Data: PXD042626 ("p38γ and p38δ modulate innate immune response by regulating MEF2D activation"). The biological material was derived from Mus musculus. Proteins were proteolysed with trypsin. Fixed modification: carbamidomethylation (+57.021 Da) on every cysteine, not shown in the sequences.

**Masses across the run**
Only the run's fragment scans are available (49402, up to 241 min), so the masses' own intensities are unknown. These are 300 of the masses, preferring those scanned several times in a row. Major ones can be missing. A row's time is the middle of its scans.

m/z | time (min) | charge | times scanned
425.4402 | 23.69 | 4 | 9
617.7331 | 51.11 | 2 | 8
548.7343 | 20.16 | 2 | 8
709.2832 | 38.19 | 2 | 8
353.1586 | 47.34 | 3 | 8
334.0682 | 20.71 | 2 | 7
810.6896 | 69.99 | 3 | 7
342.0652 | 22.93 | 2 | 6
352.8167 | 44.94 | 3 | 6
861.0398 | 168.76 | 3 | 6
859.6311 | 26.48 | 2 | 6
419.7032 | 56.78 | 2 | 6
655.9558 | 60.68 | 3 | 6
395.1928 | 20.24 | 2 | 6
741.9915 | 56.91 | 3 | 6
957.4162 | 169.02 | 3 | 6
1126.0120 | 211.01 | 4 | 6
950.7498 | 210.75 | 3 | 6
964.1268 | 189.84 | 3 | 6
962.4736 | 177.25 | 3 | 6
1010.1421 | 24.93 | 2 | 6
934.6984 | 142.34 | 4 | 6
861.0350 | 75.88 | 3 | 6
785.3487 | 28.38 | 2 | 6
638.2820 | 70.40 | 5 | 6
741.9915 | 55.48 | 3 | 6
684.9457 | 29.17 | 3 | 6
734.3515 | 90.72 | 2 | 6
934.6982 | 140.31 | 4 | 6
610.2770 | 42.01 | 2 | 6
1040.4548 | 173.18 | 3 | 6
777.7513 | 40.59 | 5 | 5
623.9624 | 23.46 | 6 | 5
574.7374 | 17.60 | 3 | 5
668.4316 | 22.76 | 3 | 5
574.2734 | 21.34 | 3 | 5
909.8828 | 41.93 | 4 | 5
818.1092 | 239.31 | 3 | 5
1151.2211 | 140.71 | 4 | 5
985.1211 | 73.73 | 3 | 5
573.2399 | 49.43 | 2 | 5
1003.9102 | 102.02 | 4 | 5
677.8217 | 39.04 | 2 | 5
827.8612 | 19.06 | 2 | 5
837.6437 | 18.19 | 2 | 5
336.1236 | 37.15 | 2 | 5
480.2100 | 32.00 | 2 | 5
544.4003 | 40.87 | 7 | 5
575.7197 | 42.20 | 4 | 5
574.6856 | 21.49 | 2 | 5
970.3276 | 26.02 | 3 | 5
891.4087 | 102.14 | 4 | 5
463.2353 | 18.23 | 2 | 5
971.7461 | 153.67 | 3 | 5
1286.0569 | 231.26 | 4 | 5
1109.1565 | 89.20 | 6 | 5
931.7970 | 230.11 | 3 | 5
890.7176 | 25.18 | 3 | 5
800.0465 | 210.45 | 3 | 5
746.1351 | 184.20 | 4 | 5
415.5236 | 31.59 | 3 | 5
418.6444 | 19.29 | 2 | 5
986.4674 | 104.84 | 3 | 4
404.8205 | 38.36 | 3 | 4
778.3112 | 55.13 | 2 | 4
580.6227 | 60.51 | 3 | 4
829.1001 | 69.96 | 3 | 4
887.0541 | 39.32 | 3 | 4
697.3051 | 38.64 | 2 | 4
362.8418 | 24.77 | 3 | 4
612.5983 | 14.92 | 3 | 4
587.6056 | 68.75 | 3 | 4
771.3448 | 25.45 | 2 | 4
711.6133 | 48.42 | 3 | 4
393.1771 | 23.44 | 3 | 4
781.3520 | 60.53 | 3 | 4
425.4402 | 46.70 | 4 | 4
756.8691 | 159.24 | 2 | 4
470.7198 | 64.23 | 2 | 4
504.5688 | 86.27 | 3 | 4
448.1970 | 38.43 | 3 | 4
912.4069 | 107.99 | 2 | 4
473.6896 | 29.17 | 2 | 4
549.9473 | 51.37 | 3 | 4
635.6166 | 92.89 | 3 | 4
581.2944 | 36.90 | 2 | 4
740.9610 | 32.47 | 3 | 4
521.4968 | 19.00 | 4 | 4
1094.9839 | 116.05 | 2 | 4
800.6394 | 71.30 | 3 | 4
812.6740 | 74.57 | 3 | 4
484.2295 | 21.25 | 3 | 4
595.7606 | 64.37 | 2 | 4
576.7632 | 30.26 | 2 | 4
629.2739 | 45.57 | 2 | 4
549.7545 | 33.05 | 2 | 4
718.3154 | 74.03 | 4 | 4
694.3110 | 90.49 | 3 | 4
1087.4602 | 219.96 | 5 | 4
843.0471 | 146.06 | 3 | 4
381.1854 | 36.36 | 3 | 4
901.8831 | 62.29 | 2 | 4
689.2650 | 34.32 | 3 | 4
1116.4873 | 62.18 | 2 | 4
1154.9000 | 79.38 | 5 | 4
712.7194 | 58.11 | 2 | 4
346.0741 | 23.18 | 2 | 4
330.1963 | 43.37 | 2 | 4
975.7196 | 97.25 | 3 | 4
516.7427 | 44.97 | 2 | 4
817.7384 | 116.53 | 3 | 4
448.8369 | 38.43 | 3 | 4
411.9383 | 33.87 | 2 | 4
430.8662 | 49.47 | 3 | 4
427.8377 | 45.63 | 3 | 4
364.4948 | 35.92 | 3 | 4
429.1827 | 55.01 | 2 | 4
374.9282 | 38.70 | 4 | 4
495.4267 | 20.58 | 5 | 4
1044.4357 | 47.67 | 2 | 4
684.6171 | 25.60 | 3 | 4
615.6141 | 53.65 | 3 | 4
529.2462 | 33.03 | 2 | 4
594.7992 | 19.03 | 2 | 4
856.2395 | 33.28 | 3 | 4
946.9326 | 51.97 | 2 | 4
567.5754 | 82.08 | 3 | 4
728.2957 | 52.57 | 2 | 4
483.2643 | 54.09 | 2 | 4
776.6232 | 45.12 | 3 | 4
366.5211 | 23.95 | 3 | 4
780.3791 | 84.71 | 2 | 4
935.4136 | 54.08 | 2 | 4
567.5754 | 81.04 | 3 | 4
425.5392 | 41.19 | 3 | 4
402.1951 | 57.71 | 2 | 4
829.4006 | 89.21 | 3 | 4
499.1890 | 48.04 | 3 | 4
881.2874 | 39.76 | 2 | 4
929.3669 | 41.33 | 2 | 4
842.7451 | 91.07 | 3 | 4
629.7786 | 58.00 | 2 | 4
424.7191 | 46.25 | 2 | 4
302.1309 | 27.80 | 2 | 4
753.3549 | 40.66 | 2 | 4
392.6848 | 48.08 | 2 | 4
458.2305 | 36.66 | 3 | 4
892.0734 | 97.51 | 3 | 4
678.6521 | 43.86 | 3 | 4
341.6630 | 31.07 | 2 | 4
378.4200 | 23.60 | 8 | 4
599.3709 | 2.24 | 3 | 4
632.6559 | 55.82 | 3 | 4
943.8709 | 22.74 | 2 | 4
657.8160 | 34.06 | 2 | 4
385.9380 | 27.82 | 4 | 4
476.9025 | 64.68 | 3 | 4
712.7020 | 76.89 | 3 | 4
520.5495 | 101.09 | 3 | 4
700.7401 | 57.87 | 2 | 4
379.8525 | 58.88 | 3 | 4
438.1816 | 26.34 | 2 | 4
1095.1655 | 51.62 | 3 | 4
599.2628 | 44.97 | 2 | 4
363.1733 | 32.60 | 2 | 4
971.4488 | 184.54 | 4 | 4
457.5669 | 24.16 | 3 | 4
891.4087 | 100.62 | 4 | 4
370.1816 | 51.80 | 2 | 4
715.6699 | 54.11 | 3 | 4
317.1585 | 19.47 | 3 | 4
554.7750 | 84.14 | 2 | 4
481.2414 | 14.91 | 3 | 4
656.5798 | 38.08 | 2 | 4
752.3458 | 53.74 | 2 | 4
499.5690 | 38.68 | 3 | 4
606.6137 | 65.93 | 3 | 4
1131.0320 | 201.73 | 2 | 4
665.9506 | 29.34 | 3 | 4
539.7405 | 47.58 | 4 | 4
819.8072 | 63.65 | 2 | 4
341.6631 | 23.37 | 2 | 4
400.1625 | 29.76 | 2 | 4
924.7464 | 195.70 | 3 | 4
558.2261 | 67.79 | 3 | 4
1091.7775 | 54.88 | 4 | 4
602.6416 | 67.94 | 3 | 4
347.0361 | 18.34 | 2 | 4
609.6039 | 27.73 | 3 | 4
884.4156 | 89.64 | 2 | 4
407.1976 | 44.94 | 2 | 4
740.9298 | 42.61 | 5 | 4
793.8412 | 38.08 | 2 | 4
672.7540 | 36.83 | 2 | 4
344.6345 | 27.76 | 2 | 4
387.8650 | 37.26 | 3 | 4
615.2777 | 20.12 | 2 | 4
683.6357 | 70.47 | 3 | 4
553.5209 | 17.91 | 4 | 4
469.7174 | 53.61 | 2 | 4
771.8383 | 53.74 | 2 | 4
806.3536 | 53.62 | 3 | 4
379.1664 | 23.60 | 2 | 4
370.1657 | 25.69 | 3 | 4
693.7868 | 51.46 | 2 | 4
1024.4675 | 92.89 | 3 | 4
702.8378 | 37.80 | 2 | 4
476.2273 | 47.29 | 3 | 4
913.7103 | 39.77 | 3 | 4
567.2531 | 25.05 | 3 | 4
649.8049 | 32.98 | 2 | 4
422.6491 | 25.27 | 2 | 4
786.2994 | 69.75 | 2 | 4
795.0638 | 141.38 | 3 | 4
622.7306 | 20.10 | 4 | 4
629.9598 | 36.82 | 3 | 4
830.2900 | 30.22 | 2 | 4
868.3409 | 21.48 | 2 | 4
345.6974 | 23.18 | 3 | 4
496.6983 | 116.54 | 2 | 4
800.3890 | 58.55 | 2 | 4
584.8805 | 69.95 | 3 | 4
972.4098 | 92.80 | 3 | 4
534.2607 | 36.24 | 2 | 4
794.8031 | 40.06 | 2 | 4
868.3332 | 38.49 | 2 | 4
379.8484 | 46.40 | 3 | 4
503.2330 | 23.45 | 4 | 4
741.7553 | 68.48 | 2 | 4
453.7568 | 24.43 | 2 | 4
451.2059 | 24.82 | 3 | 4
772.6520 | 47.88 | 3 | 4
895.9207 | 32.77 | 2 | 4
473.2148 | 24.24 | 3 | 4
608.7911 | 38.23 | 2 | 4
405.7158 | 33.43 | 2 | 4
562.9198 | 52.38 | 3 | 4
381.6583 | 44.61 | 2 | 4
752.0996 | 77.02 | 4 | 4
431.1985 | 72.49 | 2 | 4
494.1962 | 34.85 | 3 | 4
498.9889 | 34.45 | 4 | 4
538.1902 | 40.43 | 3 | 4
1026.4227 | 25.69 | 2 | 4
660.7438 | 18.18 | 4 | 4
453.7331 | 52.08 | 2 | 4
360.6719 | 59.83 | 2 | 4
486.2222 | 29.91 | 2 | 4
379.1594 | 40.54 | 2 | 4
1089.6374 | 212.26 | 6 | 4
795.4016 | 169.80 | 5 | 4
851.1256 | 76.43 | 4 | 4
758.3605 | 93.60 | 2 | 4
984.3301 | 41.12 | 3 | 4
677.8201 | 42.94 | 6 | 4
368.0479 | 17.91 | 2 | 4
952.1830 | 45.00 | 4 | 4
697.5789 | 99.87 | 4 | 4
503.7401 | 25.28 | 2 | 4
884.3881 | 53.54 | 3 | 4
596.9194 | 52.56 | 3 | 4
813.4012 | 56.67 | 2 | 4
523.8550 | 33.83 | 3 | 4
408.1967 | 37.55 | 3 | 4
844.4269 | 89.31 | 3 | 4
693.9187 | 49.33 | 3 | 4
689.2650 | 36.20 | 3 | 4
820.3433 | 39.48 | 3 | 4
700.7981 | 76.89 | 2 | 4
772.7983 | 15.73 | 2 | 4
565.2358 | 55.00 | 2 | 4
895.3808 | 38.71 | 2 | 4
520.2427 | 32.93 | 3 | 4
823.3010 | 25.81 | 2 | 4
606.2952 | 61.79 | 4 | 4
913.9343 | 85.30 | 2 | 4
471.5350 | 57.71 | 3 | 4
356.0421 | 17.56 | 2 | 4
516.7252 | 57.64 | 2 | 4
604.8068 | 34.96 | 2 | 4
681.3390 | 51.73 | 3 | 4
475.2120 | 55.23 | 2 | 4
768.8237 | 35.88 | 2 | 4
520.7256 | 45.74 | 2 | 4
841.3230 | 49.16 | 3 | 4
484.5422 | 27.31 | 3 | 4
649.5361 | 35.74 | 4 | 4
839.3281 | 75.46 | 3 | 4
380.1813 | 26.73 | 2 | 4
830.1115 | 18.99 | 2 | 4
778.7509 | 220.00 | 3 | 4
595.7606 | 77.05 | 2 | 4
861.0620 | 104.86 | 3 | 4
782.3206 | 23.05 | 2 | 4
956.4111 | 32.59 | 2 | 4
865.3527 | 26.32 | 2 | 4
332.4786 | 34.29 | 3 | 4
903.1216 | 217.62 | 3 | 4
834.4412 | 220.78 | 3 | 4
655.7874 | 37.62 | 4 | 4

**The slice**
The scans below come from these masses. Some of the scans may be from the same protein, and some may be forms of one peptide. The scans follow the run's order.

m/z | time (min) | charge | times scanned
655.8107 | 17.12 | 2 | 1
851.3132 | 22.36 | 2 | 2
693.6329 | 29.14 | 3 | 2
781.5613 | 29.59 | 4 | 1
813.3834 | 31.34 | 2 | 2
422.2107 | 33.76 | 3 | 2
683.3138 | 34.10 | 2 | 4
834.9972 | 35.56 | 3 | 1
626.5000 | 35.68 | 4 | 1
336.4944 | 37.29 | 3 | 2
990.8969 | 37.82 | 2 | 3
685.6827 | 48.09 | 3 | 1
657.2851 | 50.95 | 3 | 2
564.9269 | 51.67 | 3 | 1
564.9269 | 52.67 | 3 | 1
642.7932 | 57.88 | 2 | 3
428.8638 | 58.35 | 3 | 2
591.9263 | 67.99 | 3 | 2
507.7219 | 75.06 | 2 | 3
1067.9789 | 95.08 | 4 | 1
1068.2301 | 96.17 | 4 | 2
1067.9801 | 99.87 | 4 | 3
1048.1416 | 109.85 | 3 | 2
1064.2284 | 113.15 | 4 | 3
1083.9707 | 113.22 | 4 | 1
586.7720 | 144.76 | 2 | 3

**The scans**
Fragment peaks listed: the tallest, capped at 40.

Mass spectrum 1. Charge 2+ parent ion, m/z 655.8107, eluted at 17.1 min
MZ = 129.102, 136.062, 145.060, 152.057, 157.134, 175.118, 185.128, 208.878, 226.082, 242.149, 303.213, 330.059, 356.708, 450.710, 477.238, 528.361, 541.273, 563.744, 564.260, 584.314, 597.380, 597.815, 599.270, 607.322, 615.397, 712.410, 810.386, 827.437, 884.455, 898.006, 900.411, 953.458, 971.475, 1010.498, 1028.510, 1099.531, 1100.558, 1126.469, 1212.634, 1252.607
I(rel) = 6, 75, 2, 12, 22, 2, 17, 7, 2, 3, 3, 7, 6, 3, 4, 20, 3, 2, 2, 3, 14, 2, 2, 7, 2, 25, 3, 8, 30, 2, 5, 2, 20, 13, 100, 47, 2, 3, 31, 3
Ranking:
- LAGSGDDS[+79.9663]PKRK	99%
Source protein: Phostensin (Ppp1r18, Q8BQ30)
Marked peaks:
1028.510	y10-H3PO4
884.455	y8-H3PO4
712.410	y6-H3PO4
157.134	a2
528.361	y4
185.128	b2
597.380	y5-H3PO4
827.437	y7-H3PO4
129.102	y1-H2O
356.708	y6-H3PO4++
303.213	y2
242.149	b3
810.386	y6
145.060	internal-GS
563.744	y10++
599.270	y11++

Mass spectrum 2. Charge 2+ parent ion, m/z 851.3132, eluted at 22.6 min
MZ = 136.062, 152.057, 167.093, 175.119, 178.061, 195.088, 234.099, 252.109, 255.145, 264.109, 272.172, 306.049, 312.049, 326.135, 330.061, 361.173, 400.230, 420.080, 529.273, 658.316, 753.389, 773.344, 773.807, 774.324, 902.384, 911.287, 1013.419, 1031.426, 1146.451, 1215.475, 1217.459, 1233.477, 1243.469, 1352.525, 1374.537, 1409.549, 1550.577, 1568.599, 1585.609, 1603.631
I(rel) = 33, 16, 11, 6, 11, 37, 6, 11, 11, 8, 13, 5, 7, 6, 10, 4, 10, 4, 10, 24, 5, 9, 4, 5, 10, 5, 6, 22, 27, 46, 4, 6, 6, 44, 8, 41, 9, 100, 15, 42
Ranking:
- GHGHS[+79.9663]DEEDEEQPR	99%
Source protein: DDB1- and CUL4-associated factor 8 (Dcaf8, Q8N7N5)
Marked peaks:
1215.475	y10-H3PO4
1352.525	y11-H3PO4
1409.549	y12-H3PO4
195.088	b2
1146.451	y9
658.316	y5
1031.426	y8
272.172	y2
252.109	b3
255.145	y2-NH3
167.093	a2
529.273	y4
902.384	y7
400.230	y3
773.344	y6
1013.419	y8-H2O
234.099	b3-H2O
175.119	y1
773.807	y13-H3PO4++

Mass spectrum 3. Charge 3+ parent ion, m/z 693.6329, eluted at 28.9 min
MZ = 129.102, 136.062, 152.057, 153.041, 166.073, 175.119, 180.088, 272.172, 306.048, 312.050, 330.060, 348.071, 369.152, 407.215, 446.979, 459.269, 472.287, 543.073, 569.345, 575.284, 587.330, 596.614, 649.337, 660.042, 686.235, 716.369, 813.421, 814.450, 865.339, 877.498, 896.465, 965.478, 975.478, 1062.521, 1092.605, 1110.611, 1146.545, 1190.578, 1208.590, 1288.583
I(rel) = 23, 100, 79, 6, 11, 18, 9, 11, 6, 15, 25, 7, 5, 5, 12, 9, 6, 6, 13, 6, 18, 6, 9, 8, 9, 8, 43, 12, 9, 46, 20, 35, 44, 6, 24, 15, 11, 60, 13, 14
Ranking:
- GSDHSSDKS[+79.9663]PSTPEQGVQR	40%
- GSDHSSDKSPST[+79.9663]PEQGVQR	35%
- GSDHSSDKSPS[+79.9663]TPEQGVQR	10%
Source protein: Protein Aster-B (Gramd1b, Q80TI0)
Marked peaks, taking the likeliest candidate:
813.421	y7
896.465	y8-H2O
175.119	y1
587.330	y5
686.235	b7
459.269	y4
716.369	y6
407.215	y7++

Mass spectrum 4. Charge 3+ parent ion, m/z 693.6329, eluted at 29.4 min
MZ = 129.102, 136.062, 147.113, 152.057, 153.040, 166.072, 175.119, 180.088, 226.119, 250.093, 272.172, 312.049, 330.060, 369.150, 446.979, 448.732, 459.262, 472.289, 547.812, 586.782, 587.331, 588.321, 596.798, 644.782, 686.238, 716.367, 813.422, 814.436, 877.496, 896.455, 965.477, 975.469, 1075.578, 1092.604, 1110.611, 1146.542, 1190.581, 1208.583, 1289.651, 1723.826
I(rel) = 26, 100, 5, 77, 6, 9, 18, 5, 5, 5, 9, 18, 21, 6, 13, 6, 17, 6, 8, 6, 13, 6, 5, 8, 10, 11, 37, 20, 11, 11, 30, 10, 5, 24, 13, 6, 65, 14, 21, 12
Ranking:
- GSDHSSDKSPST[+79.9663]PEQGVQR	70%
- GSDHSSDKS[+79.9663]PSTPEQGVQR	15%
- something else	15%
Source protein: Protein Aster-B (Gramd1b, Q80TI0)
Marked peaks, taking the likeliest candidate:
813.422	y7
175.119	y1
459.262	y4
587.331	y5
716.367	y6
896.455	y8-H3PO4
686.238	b7
448.732	y8-H3PO4++

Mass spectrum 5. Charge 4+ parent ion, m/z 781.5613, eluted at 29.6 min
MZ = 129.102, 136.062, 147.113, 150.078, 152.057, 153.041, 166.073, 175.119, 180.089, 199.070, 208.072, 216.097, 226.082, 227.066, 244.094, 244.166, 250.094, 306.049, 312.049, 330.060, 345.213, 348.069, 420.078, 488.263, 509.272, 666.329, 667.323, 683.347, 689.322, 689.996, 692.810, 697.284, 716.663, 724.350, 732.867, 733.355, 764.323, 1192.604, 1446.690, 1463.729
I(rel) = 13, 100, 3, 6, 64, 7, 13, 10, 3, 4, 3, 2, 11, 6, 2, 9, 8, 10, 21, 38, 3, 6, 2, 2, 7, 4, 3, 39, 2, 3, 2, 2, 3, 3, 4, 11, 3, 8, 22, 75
Ranking: no confident match

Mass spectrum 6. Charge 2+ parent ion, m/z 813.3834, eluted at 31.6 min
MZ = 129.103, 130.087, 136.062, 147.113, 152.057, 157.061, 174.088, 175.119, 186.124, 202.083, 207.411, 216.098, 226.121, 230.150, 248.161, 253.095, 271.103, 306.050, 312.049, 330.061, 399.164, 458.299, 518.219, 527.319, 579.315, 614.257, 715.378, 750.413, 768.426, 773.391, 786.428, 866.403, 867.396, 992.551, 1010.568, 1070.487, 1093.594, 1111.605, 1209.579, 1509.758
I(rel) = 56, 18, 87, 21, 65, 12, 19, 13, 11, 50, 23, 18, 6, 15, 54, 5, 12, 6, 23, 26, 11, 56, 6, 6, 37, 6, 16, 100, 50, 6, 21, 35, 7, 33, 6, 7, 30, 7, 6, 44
Ranking:
- NSSQTGGKPGSS[+79.9663]PITK	90%
- NSSQTGGKPGS[+79.9663]SPITK	10%
Source protein: Mediator of RNA polymerase II transcription subunit 1 (Med1, Q925J9)
Marked peaks, taking the likeliest candidate:
129.103	y1-H2O
458.299	y4
248.161	y2
202.083	b2
768.426	y8-H3PO4
866.403	y8
147.113	y1
174.088	a2
216.098	internal-TGG
130.087	y1-NH3
230.150	y2-H2O
271.103	b3-H2O
399.164	b4-H2O
1111.605	y12-H3PO4
1070.487	b12-H3PO4
518.219	b5
527.319	y5-H3PO4
1010.568	y11-H3PO4
614.257	b7-H2O
1209.579	y12

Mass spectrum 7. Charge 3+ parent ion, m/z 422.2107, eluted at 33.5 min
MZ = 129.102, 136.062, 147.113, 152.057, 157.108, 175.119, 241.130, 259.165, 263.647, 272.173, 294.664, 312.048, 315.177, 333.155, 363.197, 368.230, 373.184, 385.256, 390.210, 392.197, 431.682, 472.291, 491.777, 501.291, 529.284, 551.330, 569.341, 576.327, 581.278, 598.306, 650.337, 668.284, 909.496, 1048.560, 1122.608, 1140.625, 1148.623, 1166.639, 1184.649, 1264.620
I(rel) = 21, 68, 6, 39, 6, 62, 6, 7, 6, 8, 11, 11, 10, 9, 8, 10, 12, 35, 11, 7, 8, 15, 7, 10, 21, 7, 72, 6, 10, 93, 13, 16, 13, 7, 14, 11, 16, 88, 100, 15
Ranking:
- TRDRS[+79.9663]PSPLR	99%
Source protein: Calcium-regulated heat stable protein 1 (Carhsp1, Q9CR86)
Marked peaks:
598.306	b5-H3PO4
569.341	y5
175.119	y1
385.256	y3
529.284	b4
1264.620	prec
472.291	y4
909.496	y8-H3PO4
373.184	b3
501.291	a4
368.230	y3-NH3
431.682	b7-H2O++
551.330	y5-H2O
241.130	b2-NH3
157.108	y1-H2O

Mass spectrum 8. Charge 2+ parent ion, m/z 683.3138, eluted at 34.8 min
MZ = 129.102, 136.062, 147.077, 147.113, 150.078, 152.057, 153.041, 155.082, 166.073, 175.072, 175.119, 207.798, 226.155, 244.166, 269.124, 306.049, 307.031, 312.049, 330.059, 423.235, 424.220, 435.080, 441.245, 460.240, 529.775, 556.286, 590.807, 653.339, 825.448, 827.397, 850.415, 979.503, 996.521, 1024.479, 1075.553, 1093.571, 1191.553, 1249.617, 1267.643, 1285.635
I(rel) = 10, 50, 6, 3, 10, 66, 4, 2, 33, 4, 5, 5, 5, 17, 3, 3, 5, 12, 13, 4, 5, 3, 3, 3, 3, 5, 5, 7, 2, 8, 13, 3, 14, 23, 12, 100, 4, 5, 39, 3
Ranking:
- SSPGNLRDQS[+79.9663]PK	99%
Source protein: Phostensin (Ppp1r18, Q8BQ30)
Marked peaks:
1093.571	y10-H3PO4
1024.479	b10-H3PO4
244.166	y2
996.521	y9-H3PO4
129.102	y1-H2O
827.397	b8
653.339	internal-PGNLRD
147.077	a2
590.807	y11-H3PO4++
226.155	y2-H2O
1191.553	y10
175.072	b2
269.124	internal-PGN
147.113	y1
441.245	y4-H3PO4

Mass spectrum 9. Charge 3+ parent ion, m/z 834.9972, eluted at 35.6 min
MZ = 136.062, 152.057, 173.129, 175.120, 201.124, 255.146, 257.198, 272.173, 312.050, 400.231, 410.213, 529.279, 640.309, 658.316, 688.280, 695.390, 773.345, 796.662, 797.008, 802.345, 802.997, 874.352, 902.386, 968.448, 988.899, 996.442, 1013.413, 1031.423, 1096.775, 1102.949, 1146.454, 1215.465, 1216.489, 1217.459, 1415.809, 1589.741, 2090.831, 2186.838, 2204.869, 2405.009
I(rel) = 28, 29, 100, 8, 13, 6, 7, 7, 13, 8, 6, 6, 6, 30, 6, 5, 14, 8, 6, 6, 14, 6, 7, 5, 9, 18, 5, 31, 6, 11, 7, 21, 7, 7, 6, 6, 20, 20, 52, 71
Relative to scan 2, the neutral mass is about 801.36 Da heavier. Recurring here: that scan's y2, y3, y4, y5, y6, y7, y8 and y9. Moved by the same mass: that scan's b2 to 996.442 (b9 here).
Ranking:
- SINDESRGHGHS[+79.9663]DEEDEEQPR	95%
Source protein: DDB1- and CUL4-associated factor 8 (Dcaf8, Q8N7N5)
Marked peaks:
173.129	a2
2204.869	y19-H3PO4
1031.423	y8
658.316	y5
1215.465	y10-H3PO4
2090.831	y18-H3PO4
996.442	b9
773.345	y6
201.124	b2
1102.949	y19-H3PO4++
175.120	y1
400.231	y3
272.173	y2
1146.454	y9
902.386	y7
802.345	prec-H3PO4+++
640.309	y5-H2O
255.146	y2-NH3
529.279	y4
874.352	b16-H3PO4++
1013.413	y8-H2O

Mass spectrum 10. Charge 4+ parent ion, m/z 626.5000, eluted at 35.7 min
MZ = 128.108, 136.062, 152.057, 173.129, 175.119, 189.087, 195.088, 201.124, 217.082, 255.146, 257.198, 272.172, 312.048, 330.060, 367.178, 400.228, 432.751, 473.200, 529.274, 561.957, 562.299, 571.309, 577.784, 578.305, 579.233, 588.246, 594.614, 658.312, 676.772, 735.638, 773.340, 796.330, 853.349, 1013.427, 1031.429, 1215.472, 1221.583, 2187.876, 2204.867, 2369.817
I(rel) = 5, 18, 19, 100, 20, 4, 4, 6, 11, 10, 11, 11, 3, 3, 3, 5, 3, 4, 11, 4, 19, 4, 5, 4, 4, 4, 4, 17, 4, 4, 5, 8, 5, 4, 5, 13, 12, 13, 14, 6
Same neutral mass as scan 9, in a different charge state and at about the same time. Shared peaks include scan 9's b2, y1, y2, y3, y4, y5, y6 and y8.
Ranking:
- SINDESRGHGHS[+79.9663]DEEDEEQPR	95%
Source protein: DDB1- and CUL4-associated factor 8 (Dcaf8, Q8N7N5)
Marked peaks:
173.129	a2
175.119	y1
658.312	y5
2204.867	y19-H3PO4
1215.472	y10-H3PO4
272.172	y2
529.274	y4
217.082	internal-ES
255.146	y2-NH3
201.124	b2
1031.429	y8
773.340	y6
400.228	y3
676.772	y11-H3PO4++
195.088	internal-GH
189.087	internal-ES-CO
1013.427	y8-H2O

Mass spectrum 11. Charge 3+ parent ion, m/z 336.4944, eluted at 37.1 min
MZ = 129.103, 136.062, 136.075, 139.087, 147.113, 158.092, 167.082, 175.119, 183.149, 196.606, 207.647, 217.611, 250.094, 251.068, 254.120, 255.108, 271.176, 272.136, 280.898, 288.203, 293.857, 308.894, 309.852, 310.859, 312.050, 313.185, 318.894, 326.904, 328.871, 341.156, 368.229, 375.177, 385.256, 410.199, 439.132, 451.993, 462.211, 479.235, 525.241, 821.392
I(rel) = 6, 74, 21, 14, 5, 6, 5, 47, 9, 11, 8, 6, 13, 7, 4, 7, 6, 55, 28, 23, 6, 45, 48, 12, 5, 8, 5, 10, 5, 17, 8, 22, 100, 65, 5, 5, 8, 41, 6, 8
Compared with scan 7, the neutral mass is about 257.15 Da lighter. Shared peaks include that scan's y1 and y3. Shifted by that mass: that scan's b4 to 272.136 (b2 here).
Ranking:
- DRS[+79.9663]PSPLR	90%
- DRSPS[+79.9663]PLR	10%
Source protein: Calcium-regulated heat stable protein 1 (Carhsp1, Q9CR86)
Marked peaks, taking the likeliest candidate:
385.256	y3
272.136	b2
175.119	y1
288.203	y2
341.156	b3-H3PO4
368.229	y3-NH3
255.108	b2-NH3
525.241	b5-H3PO4
158.092	y1-NH3
271.176	y2-NH3
439.132	b3

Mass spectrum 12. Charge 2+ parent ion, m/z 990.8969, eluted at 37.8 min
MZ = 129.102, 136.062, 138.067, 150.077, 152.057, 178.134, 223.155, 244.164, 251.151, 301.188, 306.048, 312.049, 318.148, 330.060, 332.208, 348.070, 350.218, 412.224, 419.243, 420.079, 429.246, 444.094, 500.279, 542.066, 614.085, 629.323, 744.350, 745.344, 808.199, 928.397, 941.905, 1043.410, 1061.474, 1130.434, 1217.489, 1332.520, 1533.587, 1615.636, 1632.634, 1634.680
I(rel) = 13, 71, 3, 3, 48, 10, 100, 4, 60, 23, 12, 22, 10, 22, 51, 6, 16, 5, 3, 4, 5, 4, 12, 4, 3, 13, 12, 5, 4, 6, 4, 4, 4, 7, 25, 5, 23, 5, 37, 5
Ranking:
- HIVSNDSSDS[+79.9663]DDEAQGPK	80%
- HIVSNDSS[+79.9663]DSDDEAQGPK	15%
Source protein: Cytosolic phospholipase A2 (Pla2g4a, P47713)
Marked peaks, taking the likeliest candidate:
223.155	a2
251.151	b2
332.208	b3-H2O
1632.634	y16-H3PO4
1217.489	y12-H3PO4
301.188	y3
1533.587	y15-H3PO4
350.218	b3
629.323	y6
129.102	y1-H2O
744.350	y7
500.279	y5
928.397	y9-H3PO4
1332.520	y13-H3PO4
412.224	y4-NH3
429.246	y4
941.905	prec-H3PO4++
1043.410	y10-H3PO4
244.164	y2
419.243	b4-H2O

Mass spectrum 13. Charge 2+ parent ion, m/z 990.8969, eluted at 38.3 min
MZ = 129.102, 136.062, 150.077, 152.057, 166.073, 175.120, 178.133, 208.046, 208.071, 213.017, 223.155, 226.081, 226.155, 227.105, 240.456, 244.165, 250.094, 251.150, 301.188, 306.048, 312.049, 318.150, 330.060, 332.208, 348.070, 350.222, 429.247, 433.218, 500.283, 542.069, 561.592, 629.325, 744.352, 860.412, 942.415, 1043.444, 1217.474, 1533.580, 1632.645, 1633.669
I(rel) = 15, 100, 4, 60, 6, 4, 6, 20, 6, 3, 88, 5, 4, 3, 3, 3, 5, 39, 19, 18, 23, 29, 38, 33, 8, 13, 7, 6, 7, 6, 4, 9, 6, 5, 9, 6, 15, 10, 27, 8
Ranking:
- HIVSNDSSDS[+79.9663]DDEAQGPK	55%
- HIVSNDSS[+79.9663]DSDDEAQGPK	30%
- HIVSNDS[+79.9663]SDSDDEAQGPK	10%
Source protein: Cytosolic phospholipase A2 (Pla2g4a, P47713)
Marked peaks, taking the likeliest candidate:
223.155	a2
251.150	b2
332.208	b3-H2O
1632.645	y16-H3PO4
301.188	y3
1217.474	y12-H3PO4
129.102	y1-H2O
350.222	b3
1533.580	y15-H3PO4
629.325	y6
429.247	y4
500.283	y5
1043.444	y10-H3PO4
744.352	y7
226.155	y2-H2O
244.165	y2

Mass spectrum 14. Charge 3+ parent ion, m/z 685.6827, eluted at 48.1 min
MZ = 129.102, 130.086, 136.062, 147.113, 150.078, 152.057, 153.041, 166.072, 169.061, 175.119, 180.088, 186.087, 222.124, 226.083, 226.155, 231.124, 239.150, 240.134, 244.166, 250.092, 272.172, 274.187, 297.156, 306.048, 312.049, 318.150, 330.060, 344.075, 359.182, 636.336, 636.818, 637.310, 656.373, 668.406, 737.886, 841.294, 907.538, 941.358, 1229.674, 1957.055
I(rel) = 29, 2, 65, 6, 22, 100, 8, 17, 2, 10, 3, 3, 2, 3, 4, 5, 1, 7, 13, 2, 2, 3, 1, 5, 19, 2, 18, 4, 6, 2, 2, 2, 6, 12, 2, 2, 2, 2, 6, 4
Ranking:
- [-17.0265]-QKHTETVDKGLS[+79.9663]PAQKPK	90%
Source protein: Zinc finger protein 638 (Znf638, Q61464)
Marked peaks:
129.102	y1-H2O
244.166	y2
668.406	y6
240.134	b2
147.113	y1
359.182	b3-H2O
226.155	y2-H2O
907.538	y9-H3PO4
222.124	b2-H2O
130.086	y1-NH3

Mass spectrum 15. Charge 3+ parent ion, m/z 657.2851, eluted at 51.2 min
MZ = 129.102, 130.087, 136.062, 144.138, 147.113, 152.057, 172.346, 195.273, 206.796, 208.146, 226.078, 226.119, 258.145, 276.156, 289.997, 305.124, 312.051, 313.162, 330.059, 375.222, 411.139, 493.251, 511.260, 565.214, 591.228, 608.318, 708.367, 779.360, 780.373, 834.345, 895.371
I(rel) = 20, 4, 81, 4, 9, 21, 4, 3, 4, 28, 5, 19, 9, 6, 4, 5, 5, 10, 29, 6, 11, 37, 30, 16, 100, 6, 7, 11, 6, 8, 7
Ranking:
- SRS[+79.9663]PTPQNQDGDTMVEK	85%
- S[+79.9663]RSPTPQNQDGDTMVEK	10%
Source protein: Protein Aster-B (Gramd1b, Q80TI0)
Marked peaks, taking the likeliest candidate:
591.228	b5-H2O
511.260	b5-H3PO4
129.102	y1-H2O
226.119	internal-PQ
411.139	b3
779.360	y7
313.162	b3-H3PO4
258.145	y2-H2O
147.113	y1
834.345	b7
375.222	y3
608.318	b6-H3PO4
276.156	y2
305.124	b5++
130.087	y1-NH3

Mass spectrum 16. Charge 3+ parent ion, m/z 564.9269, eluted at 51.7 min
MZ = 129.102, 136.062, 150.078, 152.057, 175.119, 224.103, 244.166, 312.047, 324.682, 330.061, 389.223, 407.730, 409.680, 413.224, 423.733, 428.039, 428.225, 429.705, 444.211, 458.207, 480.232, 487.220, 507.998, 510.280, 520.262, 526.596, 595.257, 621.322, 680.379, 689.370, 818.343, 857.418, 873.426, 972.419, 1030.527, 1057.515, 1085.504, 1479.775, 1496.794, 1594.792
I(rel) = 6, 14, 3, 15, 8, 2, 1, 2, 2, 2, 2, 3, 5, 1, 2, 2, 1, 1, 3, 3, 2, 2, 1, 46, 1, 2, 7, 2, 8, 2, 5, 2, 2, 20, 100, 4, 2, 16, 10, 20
Ranking:
- DHRGEPGS[+79.9663]PGLPTHR	99%
Source protein: Rho GTPase-activating protein 22 (Arhgap22, Q8BL80)
Marked peaks:
510.280	y4
972.419	b10-H3PO4
1479.775	y14-H3PO4
175.119	y1
680.379	y6
595.257	b5
818.343	b8-H3PO4
409.680	b8-H3PO4++
458.207	b9-H3PO4++
480.232	internal-HRGE
1085.504	b11-H3PO4
389.223	y7++
423.733	y8-H3PO4++
413.224	y3

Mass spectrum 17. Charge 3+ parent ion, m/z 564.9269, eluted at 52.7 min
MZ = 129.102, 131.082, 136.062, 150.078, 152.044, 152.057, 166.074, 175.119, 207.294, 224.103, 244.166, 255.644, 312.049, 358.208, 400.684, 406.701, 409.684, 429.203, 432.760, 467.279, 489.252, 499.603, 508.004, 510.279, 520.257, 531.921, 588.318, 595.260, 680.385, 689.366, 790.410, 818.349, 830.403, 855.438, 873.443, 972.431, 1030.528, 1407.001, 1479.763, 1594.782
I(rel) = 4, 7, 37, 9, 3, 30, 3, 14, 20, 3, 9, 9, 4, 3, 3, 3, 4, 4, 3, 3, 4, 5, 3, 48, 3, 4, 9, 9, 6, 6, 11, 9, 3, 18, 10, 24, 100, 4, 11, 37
The same precursor as scan 16. The peaks in common include scan 16's b5, y1, y4 and y6.
Ranking:
- DHRGEPGS[+79.9663]PGLPTHR	99%
Source protein: Rho GTPase-activating protein 22 (Arhgap22, Q8BL80)
Marked peaks:
510.279	y4
972.431	b10-H3PO4
175.119	y1
1479.763	y14-H3PO4
595.260	b5
255.644	y4++
818.349	b8-H3PO4
680.385	y6
409.684	b8-H3PO4++

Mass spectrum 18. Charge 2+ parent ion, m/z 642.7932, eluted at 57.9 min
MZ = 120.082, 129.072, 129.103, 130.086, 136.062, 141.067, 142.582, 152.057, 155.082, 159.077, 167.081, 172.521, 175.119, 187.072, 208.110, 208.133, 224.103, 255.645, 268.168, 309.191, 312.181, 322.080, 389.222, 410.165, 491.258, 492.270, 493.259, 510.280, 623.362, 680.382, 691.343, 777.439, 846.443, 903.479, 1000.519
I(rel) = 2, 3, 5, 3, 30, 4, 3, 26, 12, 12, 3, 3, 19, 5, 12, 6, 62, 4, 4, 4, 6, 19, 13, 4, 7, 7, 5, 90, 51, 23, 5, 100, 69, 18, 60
Against scan 16, this peptide measures about 408.19 Da lighter. The peaks in common include scan 16's y1, y4, y6 and y7++. Moved by the same mass: that scan's b5 to 187.072 (b2 here).
Ranking:
- GEPGS[+79.9663]PGLPTHR	99%
Source protein: Rho GTPase-activating protein 22 (Arhgap22, Q8BL80)
Marked peaks:
777.439	y7
510.280	y4
623.362	y5
680.382	y6
175.119	y1
322.080	internal-PGS[+79.9663]
903.479	y9-H3PO4
389.222	y7++
155.082	internal-PG
159.077	a2
492.270	y4-H2O
312.181	y2
187.072	b2
493.259	y4-NH3
410.165	b5-H3PO4
268.168	internal-PGL

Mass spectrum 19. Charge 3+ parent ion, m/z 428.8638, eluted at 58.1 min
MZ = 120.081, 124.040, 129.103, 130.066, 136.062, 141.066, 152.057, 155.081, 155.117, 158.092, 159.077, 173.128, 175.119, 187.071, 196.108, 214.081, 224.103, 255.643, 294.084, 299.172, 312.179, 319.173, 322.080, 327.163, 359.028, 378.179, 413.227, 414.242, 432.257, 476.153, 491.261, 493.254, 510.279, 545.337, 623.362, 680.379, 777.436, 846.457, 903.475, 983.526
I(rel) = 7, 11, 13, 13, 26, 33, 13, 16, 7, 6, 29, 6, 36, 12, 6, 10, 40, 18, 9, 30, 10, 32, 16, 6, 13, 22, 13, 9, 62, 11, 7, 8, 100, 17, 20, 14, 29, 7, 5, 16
Same neutral mass as scan 18, in a different charge state and at about the same time. Shared peaks include scan 18's b2, y1, y2, y4, y5, y6 and y7.
Ranking:
- GEPGS[+79.9663]PGLPTHR	99%
Source protein: Rho GTPase-activating protein 22 (Arhgap22, Q8BL80)
Marked peaks:
510.279	y4
175.119	y1
777.436	y7
159.077	a2
623.362	y5
255.643	y4++
322.080	internal-PGS[+79.9663]
155.081	internal-PG
680.379	y6
413.227	y3
187.071	b2
476.153	internal-PGS[+79.9663]PG
312.179	y2
493.254	y4-NH3
846.457	y8-H3PO4
158.092	y1-NH3
903.475	y9-H3PO4

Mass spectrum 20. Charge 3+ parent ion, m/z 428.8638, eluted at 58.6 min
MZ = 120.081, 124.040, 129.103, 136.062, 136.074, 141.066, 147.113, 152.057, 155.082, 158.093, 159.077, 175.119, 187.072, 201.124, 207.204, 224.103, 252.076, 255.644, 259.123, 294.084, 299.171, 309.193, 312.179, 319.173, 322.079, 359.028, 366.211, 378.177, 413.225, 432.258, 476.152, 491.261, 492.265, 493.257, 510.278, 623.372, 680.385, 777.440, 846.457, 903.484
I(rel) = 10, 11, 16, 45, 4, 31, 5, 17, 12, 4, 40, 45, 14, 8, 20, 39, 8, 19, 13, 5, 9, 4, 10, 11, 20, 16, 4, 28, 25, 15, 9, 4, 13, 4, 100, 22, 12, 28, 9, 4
The same precursor as scan 19 and at about the same time. The peaks in common include that scan's b2, y1, y2, y3, y4, y4++, y6 and y7.
Ranking:
- GEPGS[+79.9663]PGLPTHR	99%
Source protein: Rho GTPase-activating protein 22 (Arhgap22, Q8BL80)
Marked peaks:
510.278	y4
175.119	y1
159.077	a2
777.440	y7
413.225	y3
322.079	internal-PGS[+79.9663]
255.644	y4++
187.072	b2
492.265	y4-H2O
680.385	y6
155.082	internal-PG
312.179	y2
476.152	internal-PGS[+79.9663]PG
846.457	y8-H3PO4
493.257	y4-NH3
158.093	y1-NH3
903.484	y9-H3PO4

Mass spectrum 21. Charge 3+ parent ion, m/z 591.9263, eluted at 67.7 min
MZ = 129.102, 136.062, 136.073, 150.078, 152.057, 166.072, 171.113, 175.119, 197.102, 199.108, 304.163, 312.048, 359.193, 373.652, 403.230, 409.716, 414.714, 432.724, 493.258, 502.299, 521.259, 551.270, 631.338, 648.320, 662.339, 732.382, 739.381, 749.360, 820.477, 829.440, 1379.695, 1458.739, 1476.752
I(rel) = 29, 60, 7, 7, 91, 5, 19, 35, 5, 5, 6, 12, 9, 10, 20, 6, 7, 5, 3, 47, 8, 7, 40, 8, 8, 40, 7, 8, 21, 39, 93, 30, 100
Ranking:
- T[+79.9663]PGSRQAS[+79.9663]PTEVVER	50%
- TPGS[+79.9663]RQAS[+79.9663]PTEVVER	40%
- T[+79.9663]PGS[+79.9663]RQASPTEVVER	5%
Source protein: Pumilio homolog 2 (Pum2, Q80U58)
Marked peaks, taking the likeliest candidate:
502.299	y4
631.338	y5
732.382	y6
829.440	y7
175.119	y1
403.230	y3
304.163	y2

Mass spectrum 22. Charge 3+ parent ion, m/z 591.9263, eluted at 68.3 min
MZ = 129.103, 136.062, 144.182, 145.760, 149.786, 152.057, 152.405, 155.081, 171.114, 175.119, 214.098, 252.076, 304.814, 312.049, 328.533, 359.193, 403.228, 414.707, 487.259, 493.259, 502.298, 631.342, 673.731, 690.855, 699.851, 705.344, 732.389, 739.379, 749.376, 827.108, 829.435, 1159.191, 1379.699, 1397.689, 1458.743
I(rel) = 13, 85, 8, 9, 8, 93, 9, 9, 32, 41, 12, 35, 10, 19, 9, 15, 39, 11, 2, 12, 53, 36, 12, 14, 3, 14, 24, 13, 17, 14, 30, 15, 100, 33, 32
Ranking:
- T[+79.9663]PGSRQAS[+79.9663]PTEVVER	80%
- T[+79.9663]PGS[+79.9663]RQASPTEVVER	10%
- TPGS[+79.9663]RQAS[+79.9663]PTEVVER	10%
Source protein: Pumilio homolog 2 (Pum2, Q80U58)
Marked peaks, taking the likeliest candidate:
502.298	y4
175.119	y1
403.228	y3
631.342	y5
829.435	y7
732.389	y6

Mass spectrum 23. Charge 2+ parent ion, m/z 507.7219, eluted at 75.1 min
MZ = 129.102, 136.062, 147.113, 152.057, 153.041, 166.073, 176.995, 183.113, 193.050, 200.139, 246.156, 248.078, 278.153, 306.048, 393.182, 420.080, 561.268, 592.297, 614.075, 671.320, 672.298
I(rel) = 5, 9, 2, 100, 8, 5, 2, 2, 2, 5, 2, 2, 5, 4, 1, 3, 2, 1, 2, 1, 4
Ranking:
- NLQS[+79.9663]VDMK	90%
Source protein: CD44 antigen (Cd44, P15379)
Marked peaks:
129.102	y1-H2O
200.139	a2
278.153	y2
561.268	y5-H3PO4
147.113	y1
393.182	y3

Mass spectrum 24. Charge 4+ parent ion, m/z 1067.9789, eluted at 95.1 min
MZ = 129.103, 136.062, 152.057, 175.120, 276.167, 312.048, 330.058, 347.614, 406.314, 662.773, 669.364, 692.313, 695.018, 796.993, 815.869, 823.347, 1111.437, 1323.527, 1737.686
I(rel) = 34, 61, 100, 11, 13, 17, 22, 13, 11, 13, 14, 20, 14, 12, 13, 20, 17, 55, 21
Ranking:
- KPS[+79.9663]ELNGEASKSQEM[+15.9949]VHLVNKEPSETPDQCMTADETR	20%
- KPSELNGEASKS[+79.9663]QEM[+15.9949]VHLVNKEPSETPDQCMTADETR	15%
- KPSELNGEAS[+79.9663]KSQEM[+15.9949]VHLVNKEPSETPDQCMTADETR	15%
- something else	50%
Source protein: CD44 antigen (Cd44, P15379), if the peptide is right
Marked peaks, taking the likeliest candidate:
1323.527	y11
1737.686	y15
823.347	y7
692.313	y6
1111.437	y9
276.167	y2
175.120	y1

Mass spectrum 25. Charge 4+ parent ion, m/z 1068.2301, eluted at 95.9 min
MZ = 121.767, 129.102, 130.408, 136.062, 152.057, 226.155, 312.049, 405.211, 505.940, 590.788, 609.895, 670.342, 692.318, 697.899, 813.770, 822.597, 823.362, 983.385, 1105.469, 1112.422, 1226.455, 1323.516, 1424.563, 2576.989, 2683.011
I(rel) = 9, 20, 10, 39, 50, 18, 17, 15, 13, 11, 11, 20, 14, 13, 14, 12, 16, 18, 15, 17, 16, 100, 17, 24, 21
Ranking:
- KPS[+79.9663]ELNGEASKSQEM[+15.9949]VHLVNKEPSETPDQCMTADETR at M+1	15%
- KPSELNGEAS[+79.9663]KSQEM[+15.9949]VHLVNKEPSETPDQCMTADETR at M+1	10%
- KPSELNGEASKS[+79.9663]QEM[+15.9949]VHLVNKEPSETPDQCMTADETR at M+1	10%
- KPSELNGEASKSQEM[+15.9949]VHLVNKEPS[+79.9663]ETPDQCMTADETR at M+1	10%
- something else	55%
Source protein: CD44 antigen (Cd44, P15379), if the peptide is right
Marked peaks, taking the likeliest candidate:
1323.516	y11
226.155	b2
983.385	y8
1424.563	y12
1226.455	y10
823.362	y7
405.211	y3
692.318	y6

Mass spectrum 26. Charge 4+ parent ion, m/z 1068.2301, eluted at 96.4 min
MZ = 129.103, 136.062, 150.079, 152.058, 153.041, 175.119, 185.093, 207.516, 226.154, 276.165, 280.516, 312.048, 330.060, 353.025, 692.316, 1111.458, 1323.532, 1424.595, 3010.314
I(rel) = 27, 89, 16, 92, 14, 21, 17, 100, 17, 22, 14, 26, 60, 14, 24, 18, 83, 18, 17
Ranking:
- KPS[+79.9663]ELNGEASKSQEM[+15.9949]VHLVNKEPSETPDQCMTADETR at M+1	15%
- KPSELNGEASKS[+79.9663]QEM[+15.9949]VHLVNKEPSETPDQCMTADETR at M+1	10%
- KPSELNGEAS[+79.9663]KSQEM[+15.9949]VHLVNKEPSETPDQCMTADETR at M+1	10%
- KPSELNGEASKSQEM[+15.9949]VHLVNKEPS[+79.9663]ETPDQCMTADETR at M+1	10%
- something else	55%
Source protein: CD44 antigen (Cd44, P15379), if the peptide is right
Marked peaks, taking the likeliest candidate:
1323.532	y11
692.316	y6
276.165	y2
175.119	y1
1424.595	y12
1111.458	y9
226.154	b2

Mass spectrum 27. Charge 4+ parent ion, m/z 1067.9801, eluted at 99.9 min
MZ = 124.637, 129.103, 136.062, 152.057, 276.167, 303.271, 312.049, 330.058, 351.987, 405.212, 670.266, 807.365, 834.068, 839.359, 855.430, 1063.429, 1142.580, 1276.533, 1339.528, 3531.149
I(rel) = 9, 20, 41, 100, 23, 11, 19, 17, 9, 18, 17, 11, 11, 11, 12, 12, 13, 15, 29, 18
Ranking:
- KPSELNGEASKSQEMVHLVNKEPSET[+79.9663]PDQCM[+15.9949]TADETR	25%
- KPSELNGEASKSQEMVHLVNKEPS[+79.9663]ETPDQCM[+15.9949]TADETR	10%
- KPSELNGEAS[+79.9663]KSQEMVHLVNKEPSETPDQCM[+15.9949]TADETR	10%
- KPSELNGEASKS[+79.9663]QEMVHLVNKEPSETPDQCM[+15.9949]TADETR	10%
- something else	45%
Source protein: CD44 antigen (Cd44, P15379), if the peptide is right
Marked peaks, taking the likeliest candidate:
1339.528	y11
276.167	y2
405.212	y3
670.266	y11++
855.430	b8
839.359	y7

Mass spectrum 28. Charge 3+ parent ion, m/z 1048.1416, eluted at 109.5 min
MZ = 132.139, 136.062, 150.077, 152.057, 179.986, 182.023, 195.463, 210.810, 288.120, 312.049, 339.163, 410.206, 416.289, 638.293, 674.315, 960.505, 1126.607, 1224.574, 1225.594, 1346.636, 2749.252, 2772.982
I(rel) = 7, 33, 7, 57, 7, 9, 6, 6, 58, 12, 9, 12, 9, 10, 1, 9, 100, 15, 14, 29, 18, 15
Ranking: not identified

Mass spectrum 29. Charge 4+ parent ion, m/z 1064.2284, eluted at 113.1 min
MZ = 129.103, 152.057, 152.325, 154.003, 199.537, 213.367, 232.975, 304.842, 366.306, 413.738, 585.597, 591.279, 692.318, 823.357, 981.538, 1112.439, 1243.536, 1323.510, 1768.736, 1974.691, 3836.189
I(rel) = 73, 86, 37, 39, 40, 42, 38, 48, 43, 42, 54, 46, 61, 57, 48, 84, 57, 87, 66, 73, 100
Ranking:
- KPSELNGEASKSQEMVHLVNKEPSET[+79.9663]PDQCMTADETR at M+1	15%
- KPS[+79.9663]ELNGEASKSQEMVHLVNKEPSETPDQCMTADETR at M+1	10%
- KPSELNGEAS[+79.9663]KSQEMVHLVNKEPSETPDQCMTADETR at M+1	10%
- KPSELNGEASKS[+79.9663]QEMVHLVNKEPSETPDQCMTADETR at M+1	10%
- something else	55%
Source protein: CD44 antigen (Cd44, P15379), if the peptide is right
Marked peaks, taking the likeliest candidate:
1323.510	y11
692.318	y6
823.357	y7
591.279	y5

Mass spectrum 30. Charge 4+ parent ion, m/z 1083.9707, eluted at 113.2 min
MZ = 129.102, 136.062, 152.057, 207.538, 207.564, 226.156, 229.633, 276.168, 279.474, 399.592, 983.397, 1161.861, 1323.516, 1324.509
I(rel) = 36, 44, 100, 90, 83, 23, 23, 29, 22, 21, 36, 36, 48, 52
Ranking:
- KPS[+79.9663]ELNGEASKSQEMVHLVNKEPSET[+79.9663]PDQCMTADETR	15%
- KPSELNGEASKS[+79.9663]QEMVHLVNKEPSET[+79.9663]PDQCMTADETR	5%
- KPSELNGEAS[+79.9663]KSQEMVHLVNKEPSET[+79.9663]PDQCMTADETR	5%
- KPSELNGEASKSQEMVHLVNKEPS[+79.9663]ET[+79.9663]PDQCMTADETR	5%
- something else	70%
Source protein: CD44 antigen (Cd44, P15379), if the peptide is right
Marked peaks, taking the likeliest candidate:
1324.509	y11 isotope
1323.516	y11
983.397	y8
276.168	y2
226.156	b2

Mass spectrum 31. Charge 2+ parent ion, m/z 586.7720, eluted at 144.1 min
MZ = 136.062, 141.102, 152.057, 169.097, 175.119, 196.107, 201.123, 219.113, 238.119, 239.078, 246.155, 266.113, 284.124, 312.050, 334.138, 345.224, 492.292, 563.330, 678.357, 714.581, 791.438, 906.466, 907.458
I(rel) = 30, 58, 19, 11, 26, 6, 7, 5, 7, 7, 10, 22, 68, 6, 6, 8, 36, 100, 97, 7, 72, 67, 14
Ranking:
- S[+79.9663]VDLDAFVAR	99%
Source protein: CD2-associated protein (Cd2ap, Q9JLQ0)
Marked peaks:
563.330	y5
678.357	y6
791.438	y7
284.124	b3-H3PO4
906.466	y8
492.292	y4
175.119	y1
169.097	b2-H3PO4
246.155	y2
345.224	y3
239.078	a2
334.138	internal-DAF
219.113	internal-AF

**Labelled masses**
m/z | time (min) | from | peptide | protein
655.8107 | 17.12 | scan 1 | LAGSGDDS[+79.9663]PKRK | Ppp1r18
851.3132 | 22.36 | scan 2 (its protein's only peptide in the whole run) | GHGHS[+79.9663]DEEDEEQPR | Dcaf8 (rests on one peptide)
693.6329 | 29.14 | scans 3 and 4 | GSDHSSDKSPST[+79.9663]PEQGVQR (site uncertain) | Gramd1b
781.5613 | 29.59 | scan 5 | unknown | -
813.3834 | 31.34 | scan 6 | NSSQTGGKPGSS[+79.9663]PITK (site uncertain) | Med1
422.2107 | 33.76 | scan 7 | TRDRS[+79.9663]PSPLR | Carhsp1
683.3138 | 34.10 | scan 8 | SSPGNLRDQS[+79.9663]PK | Ppp1r18
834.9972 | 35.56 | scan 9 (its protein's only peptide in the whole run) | SINDESRGHGHS[+79.9663]DEEDEEQPR | Dcaf8 (rests on one peptide)
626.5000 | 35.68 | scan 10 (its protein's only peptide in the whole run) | SINDESRGHGHS[+79.9663]DEEDEEQPR | Dcaf8 (rests on one peptide)
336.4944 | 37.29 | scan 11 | DRS[+79.9663]PSPLR (site uncertain) | Carhsp1
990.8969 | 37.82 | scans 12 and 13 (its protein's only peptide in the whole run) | HIVSNDSSDS[+79.9663]DDEAQGPK (site uncertain) | Pla2g4a (rests on one peptide)
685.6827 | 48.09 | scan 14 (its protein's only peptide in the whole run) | [-17.0265]-QKHTETVDKGLS[+79.9663]PAQKPK | Znf638 (rests on one peptide)
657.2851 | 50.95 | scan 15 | SRS[+79.9663]PTPQNQDGDTMVEK (site uncertain) | Gramd1b
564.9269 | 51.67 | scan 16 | DHRGEPGS[+79.9663]PGLPTHR | Arhgap22
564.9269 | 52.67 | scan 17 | DHRGEPGS[+79.9663]PGLPTHR | Arhgap22
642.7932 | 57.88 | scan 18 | GEPGS[+79.9663]PGLPTHR | Arhgap22
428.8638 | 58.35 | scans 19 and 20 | GEPGS[+79.9663]PGLPTHR | Arhgap22
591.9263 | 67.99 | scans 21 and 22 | T[+79.9663]PGSRQAS[+79.9663]PTEVVER (site uncertain) | Pum2
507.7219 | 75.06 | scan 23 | NLQS[+79.9663]VDMK | Cd44
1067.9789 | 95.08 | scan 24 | KPS[+79.9663]ELNGEASKSQEM[+15.9949]VHLVNKEPSETPDQCMTADETR (only a guess) | Cd44, if the peptide is right
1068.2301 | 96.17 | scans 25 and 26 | KPS[+79.9663]ELNGEASKSQEM[+15.9949]VHLVNKEPSETPDQCMTADETR at M+1 (only a guess) | Cd44, if the peptide is right
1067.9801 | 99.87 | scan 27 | KPSELNGEASKSQEMVHLVNKEPSET[+79.9663]PDQCM[+15.9949]TADETR (only a guess) | Cd44, if the peptide is right
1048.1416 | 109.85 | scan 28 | unknown | -
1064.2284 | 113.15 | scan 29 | KPSELNGEASKSQEMVHLVNKEPSET[+79.9663]PDQCMTADETR at M+1 (only a guess) | Cd44, if the peptide is right
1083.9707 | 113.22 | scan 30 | KPS[+79.9663]ELNGEASKSQEMVHLVNKEPSET[+79.9663]PDQCMTADETR (only a guess) | Cd44, if the peptide is right
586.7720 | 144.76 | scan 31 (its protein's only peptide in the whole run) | S[+79.9663]VDLDAFVAR | Cd2ap (rests on one peptide)

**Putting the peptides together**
- Scans 1 and 8: 2 peptides of Phostensin (Ppp1r18, Q8BQ30). These scans cover residues 125-136 and 205-216 of its 594 residues.
- Scans 2, 9 and 10: 2 peptides of DDB1- and CUL4-associated factor 8 (Dcaf8, Q8N7N5). These scans cover residues 89-109 of its 591 residues.
- Scans 3, 4 and 15: 2 peptides of Protein Aster-B (Gramd1b, Q80TI0). These scans cover residues 28-63 of its 738 residues.
- Scans 7 and 11: 2 peptides of Calcium-regulated heat stable protein 1 (Carhsp1, Q9CR86). These scans cover residues 27-36 of its 148 residues.
- Scans 16, 17, 18, 19 and 20: 2 peptides of Rho GTPase-activating protein 22 (Arhgap22, Q8BL80). These scans cover residues 380-394 of its 702 residues.